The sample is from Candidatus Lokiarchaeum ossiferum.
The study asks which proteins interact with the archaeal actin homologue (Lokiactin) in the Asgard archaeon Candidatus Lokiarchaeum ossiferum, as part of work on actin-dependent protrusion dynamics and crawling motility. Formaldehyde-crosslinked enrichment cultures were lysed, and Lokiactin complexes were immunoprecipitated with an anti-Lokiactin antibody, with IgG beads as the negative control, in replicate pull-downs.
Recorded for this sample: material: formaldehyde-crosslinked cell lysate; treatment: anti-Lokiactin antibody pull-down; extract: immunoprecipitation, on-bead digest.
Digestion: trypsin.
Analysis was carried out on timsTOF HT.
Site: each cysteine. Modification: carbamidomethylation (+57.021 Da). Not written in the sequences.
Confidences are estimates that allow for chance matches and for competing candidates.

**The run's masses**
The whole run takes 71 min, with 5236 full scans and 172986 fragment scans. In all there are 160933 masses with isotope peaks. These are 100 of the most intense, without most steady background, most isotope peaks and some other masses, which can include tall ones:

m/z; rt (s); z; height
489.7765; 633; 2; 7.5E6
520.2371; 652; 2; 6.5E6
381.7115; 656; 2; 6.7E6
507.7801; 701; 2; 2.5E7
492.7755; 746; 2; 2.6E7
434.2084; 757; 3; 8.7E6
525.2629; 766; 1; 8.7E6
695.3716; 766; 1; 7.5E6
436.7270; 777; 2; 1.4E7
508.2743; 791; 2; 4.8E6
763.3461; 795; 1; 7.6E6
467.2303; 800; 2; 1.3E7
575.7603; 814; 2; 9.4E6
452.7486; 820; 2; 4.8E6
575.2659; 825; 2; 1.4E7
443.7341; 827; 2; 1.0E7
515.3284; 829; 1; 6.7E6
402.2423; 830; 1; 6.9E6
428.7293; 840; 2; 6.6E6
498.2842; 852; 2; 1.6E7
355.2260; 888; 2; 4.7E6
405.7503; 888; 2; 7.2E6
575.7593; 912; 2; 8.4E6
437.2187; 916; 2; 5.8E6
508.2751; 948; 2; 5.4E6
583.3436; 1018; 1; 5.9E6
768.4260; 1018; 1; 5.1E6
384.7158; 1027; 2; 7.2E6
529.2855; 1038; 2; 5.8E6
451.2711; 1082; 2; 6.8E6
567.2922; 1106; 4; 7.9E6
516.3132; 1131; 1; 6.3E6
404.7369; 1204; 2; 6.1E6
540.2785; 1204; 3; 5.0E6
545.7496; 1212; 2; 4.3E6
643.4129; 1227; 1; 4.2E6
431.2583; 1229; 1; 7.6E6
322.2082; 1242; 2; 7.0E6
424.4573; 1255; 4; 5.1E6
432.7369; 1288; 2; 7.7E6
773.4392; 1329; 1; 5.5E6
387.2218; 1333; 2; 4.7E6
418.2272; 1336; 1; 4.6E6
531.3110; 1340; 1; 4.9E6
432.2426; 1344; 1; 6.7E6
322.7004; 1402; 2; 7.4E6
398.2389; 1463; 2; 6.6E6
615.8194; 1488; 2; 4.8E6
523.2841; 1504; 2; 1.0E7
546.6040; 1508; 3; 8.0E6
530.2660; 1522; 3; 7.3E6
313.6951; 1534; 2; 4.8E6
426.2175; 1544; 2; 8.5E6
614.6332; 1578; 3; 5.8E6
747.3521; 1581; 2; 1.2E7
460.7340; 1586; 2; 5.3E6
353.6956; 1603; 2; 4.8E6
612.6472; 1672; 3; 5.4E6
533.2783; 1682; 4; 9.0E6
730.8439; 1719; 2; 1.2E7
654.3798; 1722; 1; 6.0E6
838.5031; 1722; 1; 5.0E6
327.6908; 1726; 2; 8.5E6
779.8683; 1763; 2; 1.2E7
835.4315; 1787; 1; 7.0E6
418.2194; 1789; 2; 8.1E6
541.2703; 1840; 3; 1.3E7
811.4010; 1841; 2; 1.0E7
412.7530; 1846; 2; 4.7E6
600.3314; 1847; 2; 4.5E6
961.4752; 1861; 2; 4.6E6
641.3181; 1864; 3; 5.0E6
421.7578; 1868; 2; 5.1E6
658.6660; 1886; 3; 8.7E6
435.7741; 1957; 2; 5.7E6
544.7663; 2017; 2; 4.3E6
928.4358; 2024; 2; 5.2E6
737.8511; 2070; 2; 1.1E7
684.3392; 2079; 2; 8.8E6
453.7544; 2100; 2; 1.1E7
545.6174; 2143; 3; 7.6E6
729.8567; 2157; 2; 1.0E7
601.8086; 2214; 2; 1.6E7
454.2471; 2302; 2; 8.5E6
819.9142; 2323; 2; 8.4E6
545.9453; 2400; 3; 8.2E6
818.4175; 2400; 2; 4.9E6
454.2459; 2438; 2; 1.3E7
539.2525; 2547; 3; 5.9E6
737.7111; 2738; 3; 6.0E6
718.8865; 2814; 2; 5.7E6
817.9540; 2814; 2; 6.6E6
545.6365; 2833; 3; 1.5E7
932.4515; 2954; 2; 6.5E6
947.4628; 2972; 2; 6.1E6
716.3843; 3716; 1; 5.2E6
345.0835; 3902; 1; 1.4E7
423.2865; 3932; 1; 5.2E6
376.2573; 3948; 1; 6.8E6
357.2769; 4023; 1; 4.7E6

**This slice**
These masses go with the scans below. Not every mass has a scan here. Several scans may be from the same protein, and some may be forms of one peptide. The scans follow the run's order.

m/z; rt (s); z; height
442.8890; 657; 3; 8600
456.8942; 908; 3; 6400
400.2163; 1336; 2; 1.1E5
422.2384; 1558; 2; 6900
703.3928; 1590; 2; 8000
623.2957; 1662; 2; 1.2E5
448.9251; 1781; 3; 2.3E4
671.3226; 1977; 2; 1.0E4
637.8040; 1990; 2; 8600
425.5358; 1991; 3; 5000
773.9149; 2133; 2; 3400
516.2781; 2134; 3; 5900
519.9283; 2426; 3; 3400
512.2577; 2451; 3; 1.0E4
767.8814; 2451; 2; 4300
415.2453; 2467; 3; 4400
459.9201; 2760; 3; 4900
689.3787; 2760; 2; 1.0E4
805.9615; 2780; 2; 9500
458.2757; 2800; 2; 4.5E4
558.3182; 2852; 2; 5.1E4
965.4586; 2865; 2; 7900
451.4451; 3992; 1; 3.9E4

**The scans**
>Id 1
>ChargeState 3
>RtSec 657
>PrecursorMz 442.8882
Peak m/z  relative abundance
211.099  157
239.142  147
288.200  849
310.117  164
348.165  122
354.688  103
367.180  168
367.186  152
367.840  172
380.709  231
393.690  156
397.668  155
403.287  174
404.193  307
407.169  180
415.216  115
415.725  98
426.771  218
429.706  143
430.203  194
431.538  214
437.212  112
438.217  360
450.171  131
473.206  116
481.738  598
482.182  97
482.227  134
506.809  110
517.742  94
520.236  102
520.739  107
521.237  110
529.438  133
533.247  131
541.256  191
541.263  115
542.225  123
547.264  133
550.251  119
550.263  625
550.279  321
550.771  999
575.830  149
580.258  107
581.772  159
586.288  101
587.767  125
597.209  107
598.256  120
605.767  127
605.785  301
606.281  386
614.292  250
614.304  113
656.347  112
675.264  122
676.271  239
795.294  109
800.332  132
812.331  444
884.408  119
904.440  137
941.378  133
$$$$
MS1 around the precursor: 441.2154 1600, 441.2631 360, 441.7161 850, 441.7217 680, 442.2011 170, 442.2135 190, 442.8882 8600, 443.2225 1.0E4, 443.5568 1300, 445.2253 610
Likeliest peptide: VQHSN(+0.98)SNRDLR
Est. probability: 85%
Alternatives: VQHSNSN(+0.98)RDLR - 10%
The fragments leave the site open.
Peak assignments for the first candidate: 288.200 y2; 380.709 y6++; 438.217 y7++; 481.738 y8++; 550.263 y9++; 367.180 y9+++; 614.292 y10++; 520.236 b9++; 656.347 y5-NH3; 429.706 y7-NH3++; 541.263 y9-H2O++; 605.785 y10-NH3++; 348.165 b3-NH3; 437.212 prec-NH3+++; 473.206 N(+0.98)SNR internal; 520.739 b9++ isotope; 521.237 b9++ 2nd isotope; 606.281 y10-NH3++ isotope

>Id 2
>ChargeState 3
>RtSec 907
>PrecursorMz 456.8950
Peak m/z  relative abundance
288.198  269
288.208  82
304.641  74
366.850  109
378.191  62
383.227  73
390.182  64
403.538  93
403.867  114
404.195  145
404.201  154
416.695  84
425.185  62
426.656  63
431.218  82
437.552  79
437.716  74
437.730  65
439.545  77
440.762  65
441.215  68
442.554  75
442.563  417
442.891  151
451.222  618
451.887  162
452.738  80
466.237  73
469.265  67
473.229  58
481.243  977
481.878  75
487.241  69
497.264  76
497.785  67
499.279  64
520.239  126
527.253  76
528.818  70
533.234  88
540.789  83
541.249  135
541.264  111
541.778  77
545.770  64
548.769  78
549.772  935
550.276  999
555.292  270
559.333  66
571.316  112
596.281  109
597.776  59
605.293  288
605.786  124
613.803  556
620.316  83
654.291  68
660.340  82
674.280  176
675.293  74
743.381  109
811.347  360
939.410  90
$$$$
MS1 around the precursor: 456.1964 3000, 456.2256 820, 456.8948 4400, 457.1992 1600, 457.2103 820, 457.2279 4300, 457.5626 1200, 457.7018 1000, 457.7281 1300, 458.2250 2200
Likeliest peptide: (+43.01)-VQHSNSNRDLR
Est. probability: 65%
Peak assignments: 288.198 y2; 559.333 y4; 437.730 y7++; 481.243 y8++; 549.772 y9++; 366.850 y9+++; 613.803 y10++; 541.249 b9++; 597.776 b10++; 743.381 y6-NH3; 541.264 y9-NH3++; 605.293 y10-NH3++; 390.182 b3-H2O; 451.222 prec-NH3+++; 550.276 y9++ isotope

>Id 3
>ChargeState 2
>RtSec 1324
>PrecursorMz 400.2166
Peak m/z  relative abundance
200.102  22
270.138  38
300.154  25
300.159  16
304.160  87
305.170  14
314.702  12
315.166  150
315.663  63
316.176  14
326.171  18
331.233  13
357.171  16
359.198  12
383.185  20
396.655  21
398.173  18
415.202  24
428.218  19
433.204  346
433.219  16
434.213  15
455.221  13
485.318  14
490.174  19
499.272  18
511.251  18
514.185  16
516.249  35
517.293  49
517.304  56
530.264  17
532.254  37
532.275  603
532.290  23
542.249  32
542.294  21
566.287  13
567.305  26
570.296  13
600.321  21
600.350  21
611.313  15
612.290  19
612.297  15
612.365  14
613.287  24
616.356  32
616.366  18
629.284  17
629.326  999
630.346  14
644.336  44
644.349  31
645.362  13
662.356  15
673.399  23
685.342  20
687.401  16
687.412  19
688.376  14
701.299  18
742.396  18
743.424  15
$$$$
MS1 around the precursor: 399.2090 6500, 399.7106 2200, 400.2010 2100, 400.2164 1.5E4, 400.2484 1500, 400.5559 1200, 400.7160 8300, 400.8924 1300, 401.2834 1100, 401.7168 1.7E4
Likeliest peptide: GIPVEER
Est. probability: 99%
From: Branched-chain-amino-acid aminotransferase (NEF87_001448, A0ABY6HNS4)
Peak assignments: 304.160 y2; 433.204 y3; 532.275 y4; 629.326 y5; 315.166 y5++; 611.313 y5-H2O; 612.297 y5-NH3; 326.171 PVE internal

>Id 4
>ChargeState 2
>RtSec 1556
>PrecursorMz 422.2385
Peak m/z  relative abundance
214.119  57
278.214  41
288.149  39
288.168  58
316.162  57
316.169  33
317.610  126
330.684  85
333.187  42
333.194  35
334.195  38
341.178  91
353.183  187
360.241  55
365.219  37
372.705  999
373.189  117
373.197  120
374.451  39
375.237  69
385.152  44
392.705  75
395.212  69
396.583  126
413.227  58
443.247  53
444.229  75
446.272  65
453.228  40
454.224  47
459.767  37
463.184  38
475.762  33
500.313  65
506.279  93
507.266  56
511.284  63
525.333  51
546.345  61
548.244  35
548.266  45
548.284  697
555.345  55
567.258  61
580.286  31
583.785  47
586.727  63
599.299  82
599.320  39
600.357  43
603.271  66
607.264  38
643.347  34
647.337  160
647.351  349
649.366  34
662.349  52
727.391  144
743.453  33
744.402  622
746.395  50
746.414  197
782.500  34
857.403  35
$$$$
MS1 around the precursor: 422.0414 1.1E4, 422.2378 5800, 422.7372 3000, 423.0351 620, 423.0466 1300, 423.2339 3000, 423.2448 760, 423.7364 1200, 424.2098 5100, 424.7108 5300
Likeliest peptide: VPVSQWK
Est. probability: 90%
From: Carboxypeptidase regulatory-like domain-containing protein (NEF87_003374, A0ABY6HX02)
Peak assignments: 333.194 y2; 548.284 y4; 647.351 y5; 744.402 y6; 372.705 y6++; 511.284 b5; 316.162 y2-NH3; 444.229 y3-NH3; 365.219 b4-H2O; 413.227 prec-H2O++

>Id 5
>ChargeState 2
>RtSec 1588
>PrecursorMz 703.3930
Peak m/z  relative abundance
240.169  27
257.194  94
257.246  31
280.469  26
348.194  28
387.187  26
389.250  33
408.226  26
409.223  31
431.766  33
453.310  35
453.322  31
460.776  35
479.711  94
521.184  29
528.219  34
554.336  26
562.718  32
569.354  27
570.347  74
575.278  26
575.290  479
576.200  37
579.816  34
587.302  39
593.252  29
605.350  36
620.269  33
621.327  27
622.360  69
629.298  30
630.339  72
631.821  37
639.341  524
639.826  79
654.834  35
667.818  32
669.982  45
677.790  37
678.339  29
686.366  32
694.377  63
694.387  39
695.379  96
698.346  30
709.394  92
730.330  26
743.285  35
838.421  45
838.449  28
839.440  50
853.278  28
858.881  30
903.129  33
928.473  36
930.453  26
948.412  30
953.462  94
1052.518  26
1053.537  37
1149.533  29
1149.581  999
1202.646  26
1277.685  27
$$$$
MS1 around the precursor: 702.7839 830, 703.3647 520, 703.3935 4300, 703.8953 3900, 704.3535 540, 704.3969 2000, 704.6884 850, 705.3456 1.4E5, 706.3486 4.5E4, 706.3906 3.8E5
Likeliest peptide: KKPVDESTLGFGK
Est. probability: 99%
From: Branched-chain-amino-acid aminotransferase (NEF87_001448, A0ABY6HNS4)
Peak assignments: 408.226 y4; 622.360 y6; 709.394 y7; 838.421 y8; 953.462 y9; 1052.518 y10; 1149.581 y11; 575.290 y11++; 1277.685 y12; 639.341 y12++; 257.194 b2; 453.322 b4; 1202.646 b11; 630.339 b12++; 240.169 b2-NH3; 621.327 b12-H2O++; 694.387 prec-H2O++

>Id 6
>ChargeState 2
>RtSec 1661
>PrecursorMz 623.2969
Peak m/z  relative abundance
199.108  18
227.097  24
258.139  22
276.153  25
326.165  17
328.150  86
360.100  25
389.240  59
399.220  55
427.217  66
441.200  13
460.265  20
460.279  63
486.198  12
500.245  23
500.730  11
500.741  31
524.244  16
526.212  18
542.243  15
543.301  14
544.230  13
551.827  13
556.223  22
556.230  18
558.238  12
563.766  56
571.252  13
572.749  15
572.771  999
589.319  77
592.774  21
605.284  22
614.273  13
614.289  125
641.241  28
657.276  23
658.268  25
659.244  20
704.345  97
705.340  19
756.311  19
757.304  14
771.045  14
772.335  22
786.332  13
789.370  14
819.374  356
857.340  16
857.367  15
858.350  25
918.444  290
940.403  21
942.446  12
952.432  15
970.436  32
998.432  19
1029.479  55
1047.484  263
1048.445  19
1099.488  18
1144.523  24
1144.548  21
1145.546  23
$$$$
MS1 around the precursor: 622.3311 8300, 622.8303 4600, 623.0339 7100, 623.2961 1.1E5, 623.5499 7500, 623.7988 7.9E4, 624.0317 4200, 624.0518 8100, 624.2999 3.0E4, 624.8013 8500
Likeliest peptide: TPEVDDEALEK
Est. probability: 99%
From: Beta-lactoglobulin (LGB, P02754, Bos taurus), a common contaminant
Peak assignments: 276.153 y2; 389.240 y3; 460.279 y4; 589.319 y5; 704.345 y6; 819.374 y7; 918.444 y8; 1047.484 y9; 524.244 y9++; 1144.548 y10; 572.771 y10++; 199.108 b2; 328.150 b3; 427.217 b4; 542.243 b5; 657.276 b6; 857.340 b8; 970.436 b9; 1099.488 b10; 1029.479 y9-H2O; 563.766 y10-H2O++; 952.432 b9-H2O; 399.220 a4; 942.446 a9; 614.289 prec-H2O++; 441.200 PEVD internal; 556.223 PEVDD internal; 1145.546 y10 isotope

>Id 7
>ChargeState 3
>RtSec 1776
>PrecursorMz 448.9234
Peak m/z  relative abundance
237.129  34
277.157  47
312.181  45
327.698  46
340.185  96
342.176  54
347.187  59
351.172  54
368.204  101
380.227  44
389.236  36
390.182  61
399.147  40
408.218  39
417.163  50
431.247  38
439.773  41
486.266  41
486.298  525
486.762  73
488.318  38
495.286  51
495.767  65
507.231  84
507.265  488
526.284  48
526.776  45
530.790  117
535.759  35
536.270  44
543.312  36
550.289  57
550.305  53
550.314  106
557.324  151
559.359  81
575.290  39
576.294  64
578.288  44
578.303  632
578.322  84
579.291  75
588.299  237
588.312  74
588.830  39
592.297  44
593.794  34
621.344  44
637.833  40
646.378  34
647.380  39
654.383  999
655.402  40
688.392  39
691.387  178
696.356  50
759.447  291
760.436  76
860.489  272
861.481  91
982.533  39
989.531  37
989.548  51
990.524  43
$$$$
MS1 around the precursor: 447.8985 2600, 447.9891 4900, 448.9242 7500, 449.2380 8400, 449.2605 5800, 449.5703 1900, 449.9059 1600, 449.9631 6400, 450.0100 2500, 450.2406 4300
Likeliest peptide: not identified

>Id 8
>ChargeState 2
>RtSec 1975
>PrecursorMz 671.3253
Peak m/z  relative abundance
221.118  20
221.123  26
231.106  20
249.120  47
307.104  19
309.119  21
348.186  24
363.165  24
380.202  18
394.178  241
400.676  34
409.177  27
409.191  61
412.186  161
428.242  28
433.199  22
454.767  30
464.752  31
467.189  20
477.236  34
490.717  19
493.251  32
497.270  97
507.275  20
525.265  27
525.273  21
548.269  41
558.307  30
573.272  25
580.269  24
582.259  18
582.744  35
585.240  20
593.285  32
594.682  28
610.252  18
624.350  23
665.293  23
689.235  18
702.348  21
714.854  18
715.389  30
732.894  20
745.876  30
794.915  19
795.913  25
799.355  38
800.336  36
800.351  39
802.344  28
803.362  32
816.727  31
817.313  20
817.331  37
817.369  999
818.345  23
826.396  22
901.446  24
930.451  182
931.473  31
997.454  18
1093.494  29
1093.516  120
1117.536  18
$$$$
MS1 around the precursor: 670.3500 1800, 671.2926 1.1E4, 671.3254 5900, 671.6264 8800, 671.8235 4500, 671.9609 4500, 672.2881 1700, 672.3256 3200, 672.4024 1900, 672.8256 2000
Likeliest peptide: FTYLPNEENSK
Est. probability: 99%
From: Aminopeptidase (NEF87_002582, A0ABY6HVA7)
Peak assignments: 348.186 y3; 477.236 y4; 817.369 y7; 409.191 y7++; 930.451 y8; 1093.516 y9; 249.120 b2; 412.186 b3; 525.273 b4; 799.355 y7-H2O; 800.336 y7-NH3; 400.676 y7-NH3++; 394.178 b3-H2O; 800.351 y7-H2O isotope

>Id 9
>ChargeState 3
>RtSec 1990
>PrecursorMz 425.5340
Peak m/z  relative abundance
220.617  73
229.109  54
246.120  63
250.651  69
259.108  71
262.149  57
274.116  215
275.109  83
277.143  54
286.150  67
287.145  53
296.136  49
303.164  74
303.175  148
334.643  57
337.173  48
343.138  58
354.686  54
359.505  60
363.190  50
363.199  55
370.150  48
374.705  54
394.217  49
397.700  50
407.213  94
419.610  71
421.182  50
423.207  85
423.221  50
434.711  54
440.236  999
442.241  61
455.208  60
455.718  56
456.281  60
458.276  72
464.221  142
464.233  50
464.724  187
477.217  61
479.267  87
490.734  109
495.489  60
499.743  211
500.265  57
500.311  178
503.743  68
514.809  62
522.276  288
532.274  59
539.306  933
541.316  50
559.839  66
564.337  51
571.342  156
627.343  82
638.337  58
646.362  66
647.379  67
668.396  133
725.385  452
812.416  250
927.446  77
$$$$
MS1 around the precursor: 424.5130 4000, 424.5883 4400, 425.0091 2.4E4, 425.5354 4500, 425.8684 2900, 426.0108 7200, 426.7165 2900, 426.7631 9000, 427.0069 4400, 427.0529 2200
Likeliest peptide: EFADSWVHQR
Est. probability: 99%
From: Aminopeptidase (NEF87_002582, A0ABY6HVA7)
Peak assignments: 303.175 y2; 440.236 y3; 539.306 y4; 725.385 y5; 363.199 y5++; 812.416 y6; 927.446 y7; 464.221 y7++; 499.743 y8++; 286.150 y2-NH3; 423.207 y3-NH3; 522.276 y4-NH3; 354.686 y5-NH3++; 397.700 y6-H2O++; 455.718 y7-NH3++; 490.734 y8-H2O++; 259.108 b2-H2O

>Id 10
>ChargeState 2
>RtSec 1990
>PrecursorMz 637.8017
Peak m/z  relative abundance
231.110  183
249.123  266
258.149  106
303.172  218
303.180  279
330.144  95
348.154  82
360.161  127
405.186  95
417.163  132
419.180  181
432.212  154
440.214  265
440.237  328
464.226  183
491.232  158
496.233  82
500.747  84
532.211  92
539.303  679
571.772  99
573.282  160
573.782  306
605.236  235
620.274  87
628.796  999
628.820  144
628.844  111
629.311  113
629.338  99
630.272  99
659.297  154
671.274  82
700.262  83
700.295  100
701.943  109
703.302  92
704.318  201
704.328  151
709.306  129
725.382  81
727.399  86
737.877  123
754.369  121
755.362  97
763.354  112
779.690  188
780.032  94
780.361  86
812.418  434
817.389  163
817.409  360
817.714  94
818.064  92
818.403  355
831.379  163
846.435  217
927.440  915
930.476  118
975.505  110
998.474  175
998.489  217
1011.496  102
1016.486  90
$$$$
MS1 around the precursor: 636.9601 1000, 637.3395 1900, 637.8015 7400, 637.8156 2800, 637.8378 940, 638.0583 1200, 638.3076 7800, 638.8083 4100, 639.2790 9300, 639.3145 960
The same neutral mass as scan 9, in a different charge state and at about the same time. Recurring here: that scan's y2, y3, y4, y5, y6, y7 and y7++.
Likeliest peptide: EFADSWVHQR
Est. probability: 99%
From: Aminopeptidase (NEF87_002582, A0ABY6HVA7)
Peak assignments: 303.180 y2; 440.237 y3; 539.303 y4; 725.382 y5; 812.418 y6; 927.440 y7; 464.226 y7++; 998.474 y8; 573.282 y9++; 348.154 b3; 491.232 y8-NH3++; 330.144 b3-H2O; 532.211 b5-H2O; 249.123 a2; 628.796 prec-H2O++

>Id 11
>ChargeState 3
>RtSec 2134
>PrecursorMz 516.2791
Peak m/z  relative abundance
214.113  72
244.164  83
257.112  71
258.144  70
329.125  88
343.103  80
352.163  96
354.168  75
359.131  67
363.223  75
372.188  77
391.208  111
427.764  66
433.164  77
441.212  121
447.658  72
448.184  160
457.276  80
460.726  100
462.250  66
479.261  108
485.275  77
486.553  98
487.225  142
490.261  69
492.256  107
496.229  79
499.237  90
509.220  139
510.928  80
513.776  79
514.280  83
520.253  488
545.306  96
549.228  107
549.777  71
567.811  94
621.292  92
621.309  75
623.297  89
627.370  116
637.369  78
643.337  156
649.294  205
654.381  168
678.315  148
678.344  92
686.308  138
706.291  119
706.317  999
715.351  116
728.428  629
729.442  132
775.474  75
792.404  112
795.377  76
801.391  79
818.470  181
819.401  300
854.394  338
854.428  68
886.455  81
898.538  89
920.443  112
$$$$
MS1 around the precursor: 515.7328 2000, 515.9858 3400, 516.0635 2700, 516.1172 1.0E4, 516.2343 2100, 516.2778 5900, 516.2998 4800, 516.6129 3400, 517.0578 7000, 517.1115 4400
Likeliest peptide: RAYEEGLTNVGIPK
Est. probability: 99%
From: Crotonobetainyl-CoA reductase (NEF87_000329, A0ABY6HN94)
Peak assignments: 244.164 y2; 728.428 y7; 898.538 y9; 391.208 b3; 520.253 b4; 649.294 b5; 706.317 b6; 819.401 b7; 920.443 b8; 460.726 b8++; 801.391 b7-H2O; 643.337 b12-H2O++; 492.256 a4; 678.315 a6; 372.188 TNVG internal

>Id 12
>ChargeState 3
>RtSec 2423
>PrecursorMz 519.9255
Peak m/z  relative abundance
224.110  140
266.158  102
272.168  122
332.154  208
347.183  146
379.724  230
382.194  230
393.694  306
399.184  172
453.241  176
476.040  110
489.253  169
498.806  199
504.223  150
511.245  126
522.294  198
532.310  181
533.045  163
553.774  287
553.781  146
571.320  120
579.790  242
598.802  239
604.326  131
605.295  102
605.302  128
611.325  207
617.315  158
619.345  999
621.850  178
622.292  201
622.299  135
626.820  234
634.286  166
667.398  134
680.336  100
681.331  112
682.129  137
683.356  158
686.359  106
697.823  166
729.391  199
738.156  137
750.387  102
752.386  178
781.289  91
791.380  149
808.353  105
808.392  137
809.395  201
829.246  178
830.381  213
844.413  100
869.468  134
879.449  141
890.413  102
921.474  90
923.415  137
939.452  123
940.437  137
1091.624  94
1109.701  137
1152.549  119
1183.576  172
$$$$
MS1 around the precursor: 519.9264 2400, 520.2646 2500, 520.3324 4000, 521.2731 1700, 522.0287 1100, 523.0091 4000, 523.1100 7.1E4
Likeliest peptide: WKHPMQMPFIDK
Est. probability: 99%
From: 50S ribosomal protein L5 (NEF87_003555, A0ABY6HV33)
Peak assignments: 522.294 y4; 619.345 y5; 750.387 y6; 553.774 y9++; 622.299 y10++; 686.359 y11++; 680.336 b5; 808.392 b6; 1183.576 b9; 332.154 b5-NH3++; 791.380 b6-NH3; 697.823 b11-NH3++; 489.253 MPFI internal

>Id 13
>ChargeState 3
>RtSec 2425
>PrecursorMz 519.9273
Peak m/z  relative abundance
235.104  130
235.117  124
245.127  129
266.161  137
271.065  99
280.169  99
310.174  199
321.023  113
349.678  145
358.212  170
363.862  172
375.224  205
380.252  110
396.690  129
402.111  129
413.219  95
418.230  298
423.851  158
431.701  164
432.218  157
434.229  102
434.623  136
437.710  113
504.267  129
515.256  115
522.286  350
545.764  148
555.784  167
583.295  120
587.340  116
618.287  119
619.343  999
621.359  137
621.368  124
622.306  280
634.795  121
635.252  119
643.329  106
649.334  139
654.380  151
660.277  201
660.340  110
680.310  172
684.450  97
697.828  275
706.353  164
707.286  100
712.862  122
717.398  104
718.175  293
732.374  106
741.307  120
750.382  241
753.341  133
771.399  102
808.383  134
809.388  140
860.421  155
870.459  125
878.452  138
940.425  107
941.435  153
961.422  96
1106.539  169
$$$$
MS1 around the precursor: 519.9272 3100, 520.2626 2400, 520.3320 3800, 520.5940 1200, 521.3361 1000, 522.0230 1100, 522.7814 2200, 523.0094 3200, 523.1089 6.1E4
Same precursor as scan 12 and at about the same time. The peaks in common include that scan's b6, y4, y5, y6 and y10++.
Likeliest peptide: WKHPMQMPFIDK
Est. probability: 99%
From: 50S ribosomal protein L5 (NEF87_003555, A0ABY6HV33)
Peak assignments: 375.224 y3; 522.286 y4; 619.343 y5; 310.174 y5++; 750.382 y6; 878.452 y7; 1106.539 y9; 622.306 y10++; 808.383 b6; 732.374 y6-H2O; 860.421 y7-H2O; 434.229 b3-H2O; 697.828 b11-NH3++; 358.212 PFI internal; 809.388 b6 isotope

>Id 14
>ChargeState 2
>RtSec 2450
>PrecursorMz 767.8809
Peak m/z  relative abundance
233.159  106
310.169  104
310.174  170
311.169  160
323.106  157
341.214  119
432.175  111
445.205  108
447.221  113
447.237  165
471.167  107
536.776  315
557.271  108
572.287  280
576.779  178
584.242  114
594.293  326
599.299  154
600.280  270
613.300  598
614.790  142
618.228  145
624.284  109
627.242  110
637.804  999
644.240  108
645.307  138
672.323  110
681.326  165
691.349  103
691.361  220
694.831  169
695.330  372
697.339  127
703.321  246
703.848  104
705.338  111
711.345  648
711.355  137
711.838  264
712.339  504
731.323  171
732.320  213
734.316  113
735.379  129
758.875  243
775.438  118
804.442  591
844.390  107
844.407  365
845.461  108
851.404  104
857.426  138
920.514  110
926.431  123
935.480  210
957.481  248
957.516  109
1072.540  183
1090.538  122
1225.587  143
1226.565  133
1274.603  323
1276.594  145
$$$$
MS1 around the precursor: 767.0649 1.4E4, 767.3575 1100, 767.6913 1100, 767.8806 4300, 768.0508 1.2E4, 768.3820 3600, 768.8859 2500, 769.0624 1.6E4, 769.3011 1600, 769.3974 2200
Likeliest peptide: IFSDHMLIMHYK
Est. probability: 99%
From: Branched-chain-amino-acid aminotransferase (NEF87_001448, A0ABY6HNS4)
Peak assignments: 310.174 y2; 447.237 y3; 691.361 y5; 804.442 y6; 935.480 y7; 1072.540 y8; 536.776 y8++; 594.293 y9++; 1274.603 y10; 637.804 y10++; 711.345 y11++; 600.280 b5; 731.323 b6; 844.407 b7; 957.481 b8; 1225.587 b10; 613.300 b10++; 694.831 b11++; 445.205 b4-H2O; 572.287 a5; 703.321 a6; 758.875 prec-H2O++; 471.167 SDHM internal

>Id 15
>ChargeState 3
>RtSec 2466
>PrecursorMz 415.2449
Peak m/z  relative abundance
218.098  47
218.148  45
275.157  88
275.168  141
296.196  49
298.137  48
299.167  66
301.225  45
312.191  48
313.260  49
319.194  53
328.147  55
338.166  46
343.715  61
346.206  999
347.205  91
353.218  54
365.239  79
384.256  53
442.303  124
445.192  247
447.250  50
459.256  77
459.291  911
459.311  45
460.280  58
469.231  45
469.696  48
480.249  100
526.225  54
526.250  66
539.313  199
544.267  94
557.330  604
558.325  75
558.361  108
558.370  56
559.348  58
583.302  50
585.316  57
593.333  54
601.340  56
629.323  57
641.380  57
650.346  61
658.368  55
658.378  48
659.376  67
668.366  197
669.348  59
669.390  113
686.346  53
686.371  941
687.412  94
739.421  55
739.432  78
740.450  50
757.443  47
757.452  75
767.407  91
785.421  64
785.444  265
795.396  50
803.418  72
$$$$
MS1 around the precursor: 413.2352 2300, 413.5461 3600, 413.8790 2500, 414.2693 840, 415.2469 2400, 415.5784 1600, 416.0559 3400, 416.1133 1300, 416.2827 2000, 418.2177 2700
Likeliest peptide: KLSIDEVIAGAK
Est. probability: 99%
From: Branched-chain-amino-acid aminotransferase (NEF87_001448, A0ABY6HNS4)
Peak assignments: 218.148 y2; 275.168 y3; 346.206 y4; 459.291 y5; 558.361 y6; 687.412 y7; 558.325 y11++; 442.303 b4; 557.330 b5; 686.371 b6; 785.444 b7; 669.390 y7-H2O; 312.191 b3-NH3; 539.313 b5-H2O; 668.366 b6-H2O; 669.348 b6-NH3; 301.225 a3; 658.378 a6; 757.443 a7; 445.192 SIDE internal

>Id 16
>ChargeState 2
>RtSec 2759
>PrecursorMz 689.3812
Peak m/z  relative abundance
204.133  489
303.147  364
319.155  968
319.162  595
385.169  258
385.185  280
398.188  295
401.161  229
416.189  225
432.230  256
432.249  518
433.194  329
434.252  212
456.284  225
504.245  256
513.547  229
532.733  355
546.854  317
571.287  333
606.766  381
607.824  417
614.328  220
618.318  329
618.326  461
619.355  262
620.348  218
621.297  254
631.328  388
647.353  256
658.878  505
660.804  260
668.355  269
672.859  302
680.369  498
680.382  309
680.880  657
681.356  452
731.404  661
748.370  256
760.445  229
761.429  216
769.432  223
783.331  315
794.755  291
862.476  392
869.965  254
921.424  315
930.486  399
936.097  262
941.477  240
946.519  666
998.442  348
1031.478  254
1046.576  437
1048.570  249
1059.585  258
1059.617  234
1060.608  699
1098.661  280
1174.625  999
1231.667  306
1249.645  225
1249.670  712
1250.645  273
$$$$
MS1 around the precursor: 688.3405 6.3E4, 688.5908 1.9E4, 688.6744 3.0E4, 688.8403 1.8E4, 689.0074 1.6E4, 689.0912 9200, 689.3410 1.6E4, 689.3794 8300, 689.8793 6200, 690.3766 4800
Likeliest peptide: KGFSQVLWLDGK
Est. probability: 99%
From: Branched-chain-amino-acid aminotransferase (NEF87_001448, A0ABY6HNS4)
Peak assignments: 204.133 y2; 319.162 y3; 432.249 y4; 618.326 y5; 731.404 y6; 1249.670 y11; 647.353 b6; 760.445 b7; 946.519 b8; 1059.585 b9; 1174.625 b10; 1231.667 b11; 607.824 b11-NH3++; 619.355 a6; 680.369 prec-H2O++; 680.880 prec-NH3++

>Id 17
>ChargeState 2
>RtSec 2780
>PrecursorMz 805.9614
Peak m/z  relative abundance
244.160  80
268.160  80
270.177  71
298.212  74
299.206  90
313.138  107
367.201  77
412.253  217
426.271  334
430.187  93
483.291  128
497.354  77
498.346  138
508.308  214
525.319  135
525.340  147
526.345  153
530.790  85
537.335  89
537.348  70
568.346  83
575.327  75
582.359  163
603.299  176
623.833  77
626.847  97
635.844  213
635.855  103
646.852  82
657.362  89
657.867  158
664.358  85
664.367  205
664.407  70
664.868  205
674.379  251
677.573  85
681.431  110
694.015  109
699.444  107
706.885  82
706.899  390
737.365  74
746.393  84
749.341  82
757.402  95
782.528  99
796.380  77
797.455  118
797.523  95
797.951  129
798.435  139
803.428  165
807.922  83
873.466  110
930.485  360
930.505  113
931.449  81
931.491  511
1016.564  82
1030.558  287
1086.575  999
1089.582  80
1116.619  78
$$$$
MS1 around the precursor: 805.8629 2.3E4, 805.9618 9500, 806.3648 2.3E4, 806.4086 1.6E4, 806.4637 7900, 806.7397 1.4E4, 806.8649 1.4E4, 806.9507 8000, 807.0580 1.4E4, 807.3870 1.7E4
Likeliest peptide: VVVNIGVGQAGEELVK
Est. probability: 99%
From: 50S ribosomal protein L5 (NEF87_003555, A0ABY6HV33)
Peak assignments: 674.379 y6; 873.466 y8; 930.485 y9; 1086.575 y11; 657.362 y13++; 706.885 y14++; 298.212 b3; 412.253 b4; 525.340 b5; 582.359 b6; 681.431 b7; 508.308 b5-NH3; 664.407 b7-NH3; 797.455 prec-NH3++; 426.271 VVNI internal; 797.951 prec-NH3++ isotope

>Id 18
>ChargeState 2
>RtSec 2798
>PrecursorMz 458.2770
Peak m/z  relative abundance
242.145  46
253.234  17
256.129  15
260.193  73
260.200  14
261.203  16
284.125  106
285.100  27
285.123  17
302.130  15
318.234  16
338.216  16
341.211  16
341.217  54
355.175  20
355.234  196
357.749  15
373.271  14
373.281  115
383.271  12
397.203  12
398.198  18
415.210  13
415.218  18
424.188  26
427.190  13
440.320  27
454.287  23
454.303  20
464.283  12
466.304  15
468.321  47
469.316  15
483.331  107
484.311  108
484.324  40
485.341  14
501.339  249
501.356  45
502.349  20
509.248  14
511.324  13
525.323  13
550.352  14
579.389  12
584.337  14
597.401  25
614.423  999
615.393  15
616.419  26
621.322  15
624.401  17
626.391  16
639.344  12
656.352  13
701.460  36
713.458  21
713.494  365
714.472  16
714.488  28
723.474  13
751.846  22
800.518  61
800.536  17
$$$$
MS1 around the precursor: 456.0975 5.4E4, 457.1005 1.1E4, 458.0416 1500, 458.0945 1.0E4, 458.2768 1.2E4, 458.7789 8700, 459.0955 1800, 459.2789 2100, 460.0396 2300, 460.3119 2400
Likeliest peptide: DSVIQLLK
Est. probability: 99%
From: Branched-chain-amino-acid aminotransferase (NEF87_001448, A0ABY6HNS4)
Peak assignments: 260.200 y2; 373.281 y3; 501.339 y4; 614.423 y5; 713.494 y6; 800.518 y7; 302.130 b3; 415.218 b4; 656.352 b6; 483.331 y4-H2O; 484.311 y4-NH3; 597.401 y5-NH3; 284.125 b3-H2O; 397.203 b4-H2O; 639.344 b6-NH3; 341.217 VIQ internal; 355.234 IQL internal; 454.303 VIQL internal; 468.321 IQLL internal

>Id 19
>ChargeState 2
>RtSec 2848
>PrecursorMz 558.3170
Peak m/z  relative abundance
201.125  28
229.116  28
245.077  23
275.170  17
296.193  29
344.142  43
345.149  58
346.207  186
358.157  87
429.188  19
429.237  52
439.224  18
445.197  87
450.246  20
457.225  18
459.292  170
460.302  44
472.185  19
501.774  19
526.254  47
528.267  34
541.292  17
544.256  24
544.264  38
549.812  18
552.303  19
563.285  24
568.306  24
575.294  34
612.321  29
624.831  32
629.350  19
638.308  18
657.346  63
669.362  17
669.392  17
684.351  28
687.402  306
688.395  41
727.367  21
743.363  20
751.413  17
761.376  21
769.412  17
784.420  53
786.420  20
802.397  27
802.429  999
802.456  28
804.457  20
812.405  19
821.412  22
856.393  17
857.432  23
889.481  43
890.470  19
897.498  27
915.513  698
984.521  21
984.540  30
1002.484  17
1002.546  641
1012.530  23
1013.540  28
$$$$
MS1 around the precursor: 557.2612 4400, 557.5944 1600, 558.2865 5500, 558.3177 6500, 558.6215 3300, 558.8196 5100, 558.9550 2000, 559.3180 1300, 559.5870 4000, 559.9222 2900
Relative to scan 15, the neutral mass is about 128.09 Da lighter. Recurring here: that scan's y3, y4, y5 and y7. Moved by the same mass: scan 15's b5 to 429.237 (b4 here), b7 to 657.346 (b6 here).
Likeliest peptide: LSIDEVIAGAK
Est. probability: 99%
From: Branched-chain-amino-acid aminotransferase (NEF87_001448, A0ABY6HNS4)
Peak assignments: 275.170 y3; 346.207 y4; 459.292 y5; 687.402 y7; 802.429 y8; 915.513 y9; 1002.546 y10; 501.774 y10++; 201.125 b2; 429.237 b4; 657.346 b6; 669.392 y7-H2O; 784.420 y8-H2O; 897.498 y9-H2O; 984.540 y10-H2O; 296.193 b3-H2O; 629.350 a6; 549.812 prec-NH3++; 229.116 ID internal; 245.077 DE internal; 344.142 DEV internal

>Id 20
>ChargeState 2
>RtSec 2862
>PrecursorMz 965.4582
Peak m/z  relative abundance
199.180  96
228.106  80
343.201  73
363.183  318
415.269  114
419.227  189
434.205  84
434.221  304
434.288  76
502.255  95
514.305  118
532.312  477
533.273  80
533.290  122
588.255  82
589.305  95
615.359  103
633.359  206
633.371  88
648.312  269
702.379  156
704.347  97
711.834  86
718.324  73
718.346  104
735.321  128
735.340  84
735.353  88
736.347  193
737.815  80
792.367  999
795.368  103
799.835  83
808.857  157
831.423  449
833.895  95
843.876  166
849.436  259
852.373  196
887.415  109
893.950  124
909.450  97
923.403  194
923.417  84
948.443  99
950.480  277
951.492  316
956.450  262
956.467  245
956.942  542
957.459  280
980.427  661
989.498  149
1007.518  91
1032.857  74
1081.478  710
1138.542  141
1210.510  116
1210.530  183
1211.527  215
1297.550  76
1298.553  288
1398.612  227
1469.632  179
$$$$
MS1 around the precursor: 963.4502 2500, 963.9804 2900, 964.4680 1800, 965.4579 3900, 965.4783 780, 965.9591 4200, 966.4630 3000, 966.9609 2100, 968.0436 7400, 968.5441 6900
Likeliest peptide: LISFATSETGMGSDVAGMR
Est. probability: 99%
From: Crotonobetainyl-CoA reductase (NEF87_000329, A0ABY6HN94)
Peak assignments: 363.183 y3; 434.221 y4; 533.290 y5; 648.312 y6; 735.340 y7; 792.367 y8; 923.403 y9; 980.427 y10; 1081.478 y11; 1210.510 y12; 1297.550 y13; 1398.612 y14; 1469.632 y15; 735.321 y15++; 808.857 y16++; 852.373 y17++; 532.312 b5; 633.359 b6; 849.436 b8; 950.480 b9; 1007.518 b10; 1138.542 b11; 718.324 y7-NH3; 514.305 b5-H2O; 615.359 b6-H2O; 702.379 b7-H2O; 831.423 b8-H2O; 989.498 b10-H2O; 199.180 a2; 956.450 prec-H2O++; 956.942 prec-NH3++; 419.227 ISFA internal

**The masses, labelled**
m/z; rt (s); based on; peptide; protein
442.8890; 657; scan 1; VQHSN(+0.98)SNRDLR (site uncertain); -
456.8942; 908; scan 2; (+43.01)-VQHSNSNRDLR (uncertain); -
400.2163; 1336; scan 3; GIPVEER; Branched-chain-amino-acid aminotransferase (A0ABY6HNS4)
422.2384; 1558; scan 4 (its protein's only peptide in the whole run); VPVSQWK; Carboxypeptidase regulatory-like domain-containing protein (A0ABY6HX02) (rests on one peptide)
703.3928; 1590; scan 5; KKPVDESTLGFGK; Branched-chain-amino-acid aminotransferase (A0ABY6HNS4)
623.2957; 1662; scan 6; TPEVDDEALEK; LGB of Bos taurus, a contaminant
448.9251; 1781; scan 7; unlabelled; -
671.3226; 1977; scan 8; FTYLPNEENSK; Aminopeptidase (A0ABY6HVA7)
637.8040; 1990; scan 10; EFADSWVHQR; Aminopeptidase (A0ABY6HVA7)
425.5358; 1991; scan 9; EFADSWVHQR; Aminopeptidase (A0ABY6HVA7)
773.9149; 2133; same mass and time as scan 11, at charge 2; RAYEEGLTNVGIPK; Crotonobetainyl-CoA reductase (A0ABY6HN94)
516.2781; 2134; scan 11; RAYEEGLTNVGIPK; Crotonobetainyl-CoA reductase (A0ABY6HN94)
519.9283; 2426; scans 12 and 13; WKHPMQMPFIDK; 50S ribosomal protein L5 (A0ABY6HV33)
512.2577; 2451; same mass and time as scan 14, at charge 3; IFSDHMLIMHYK; Branched-chain-amino-acid aminotransferase (A0ABY6HNS4)
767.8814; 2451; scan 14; IFSDHMLIMHYK; Branched-chain-amino-acid aminotransferase (A0ABY6HNS4)
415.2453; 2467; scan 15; KLSIDEVIAGAK; Branched-chain-amino-acid aminotransferase (A0ABY6HNS4)
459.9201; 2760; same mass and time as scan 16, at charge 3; KGFSQVLWLDGK; Branched-chain-amino-acid aminotransferase (A0ABY6HNS4)
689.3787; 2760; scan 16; KGFSQVLWLDGK; Branched-chain-amino-acid aminotransferase (A0ABY6HNS4)
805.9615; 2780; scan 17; VVVNIGVGQAGEELVK; 50S ribosomal protein L5 (A0ABY6HV33)
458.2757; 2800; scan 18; DSVIQLLK; Branched-chain-amino-acid aminotransferase (A0ABY6HNS4)
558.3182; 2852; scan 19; LSIDEVIAGAK; Branched-chain-amino-acid aminotransferase (A0ABY6HNS4)
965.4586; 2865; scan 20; LISFATSETGMGSDVAGMR; Crotonobetainyl-CoA reductase (A0ABY6HN94)
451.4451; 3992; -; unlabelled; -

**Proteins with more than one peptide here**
- Scans 3, 5, 14, 15, 16, 18 and 19: 7 peptides of Branched-chain-amino-acid aminotransferase (NEF87_001448, A0ABY6HNS4). These scans cover residues 13-37, 211-222, 260-267 and 270-288 of its 353 residues.
- Scans 8, 9 and 10: 2 peptides of Aminopeptidase (NEF87_002582, A0ABY6HVA7). These scans cover residues 428-437 and 458-468 of its 822 residues.
- Scans 11 and 20: 2 peptides of Crotonobetainyl-CoA reductase (NEF87_000329, A0ABY6HN94). These scans cover residues 45-58 and 120-138 of its 450 residues.
- Scans 12, 13 and 17: 2 peptides of 50S ribosomal protein L5 (NEF87_003555, A0ABY6HV33). These scans cover residues 13-40 of its 189 residues.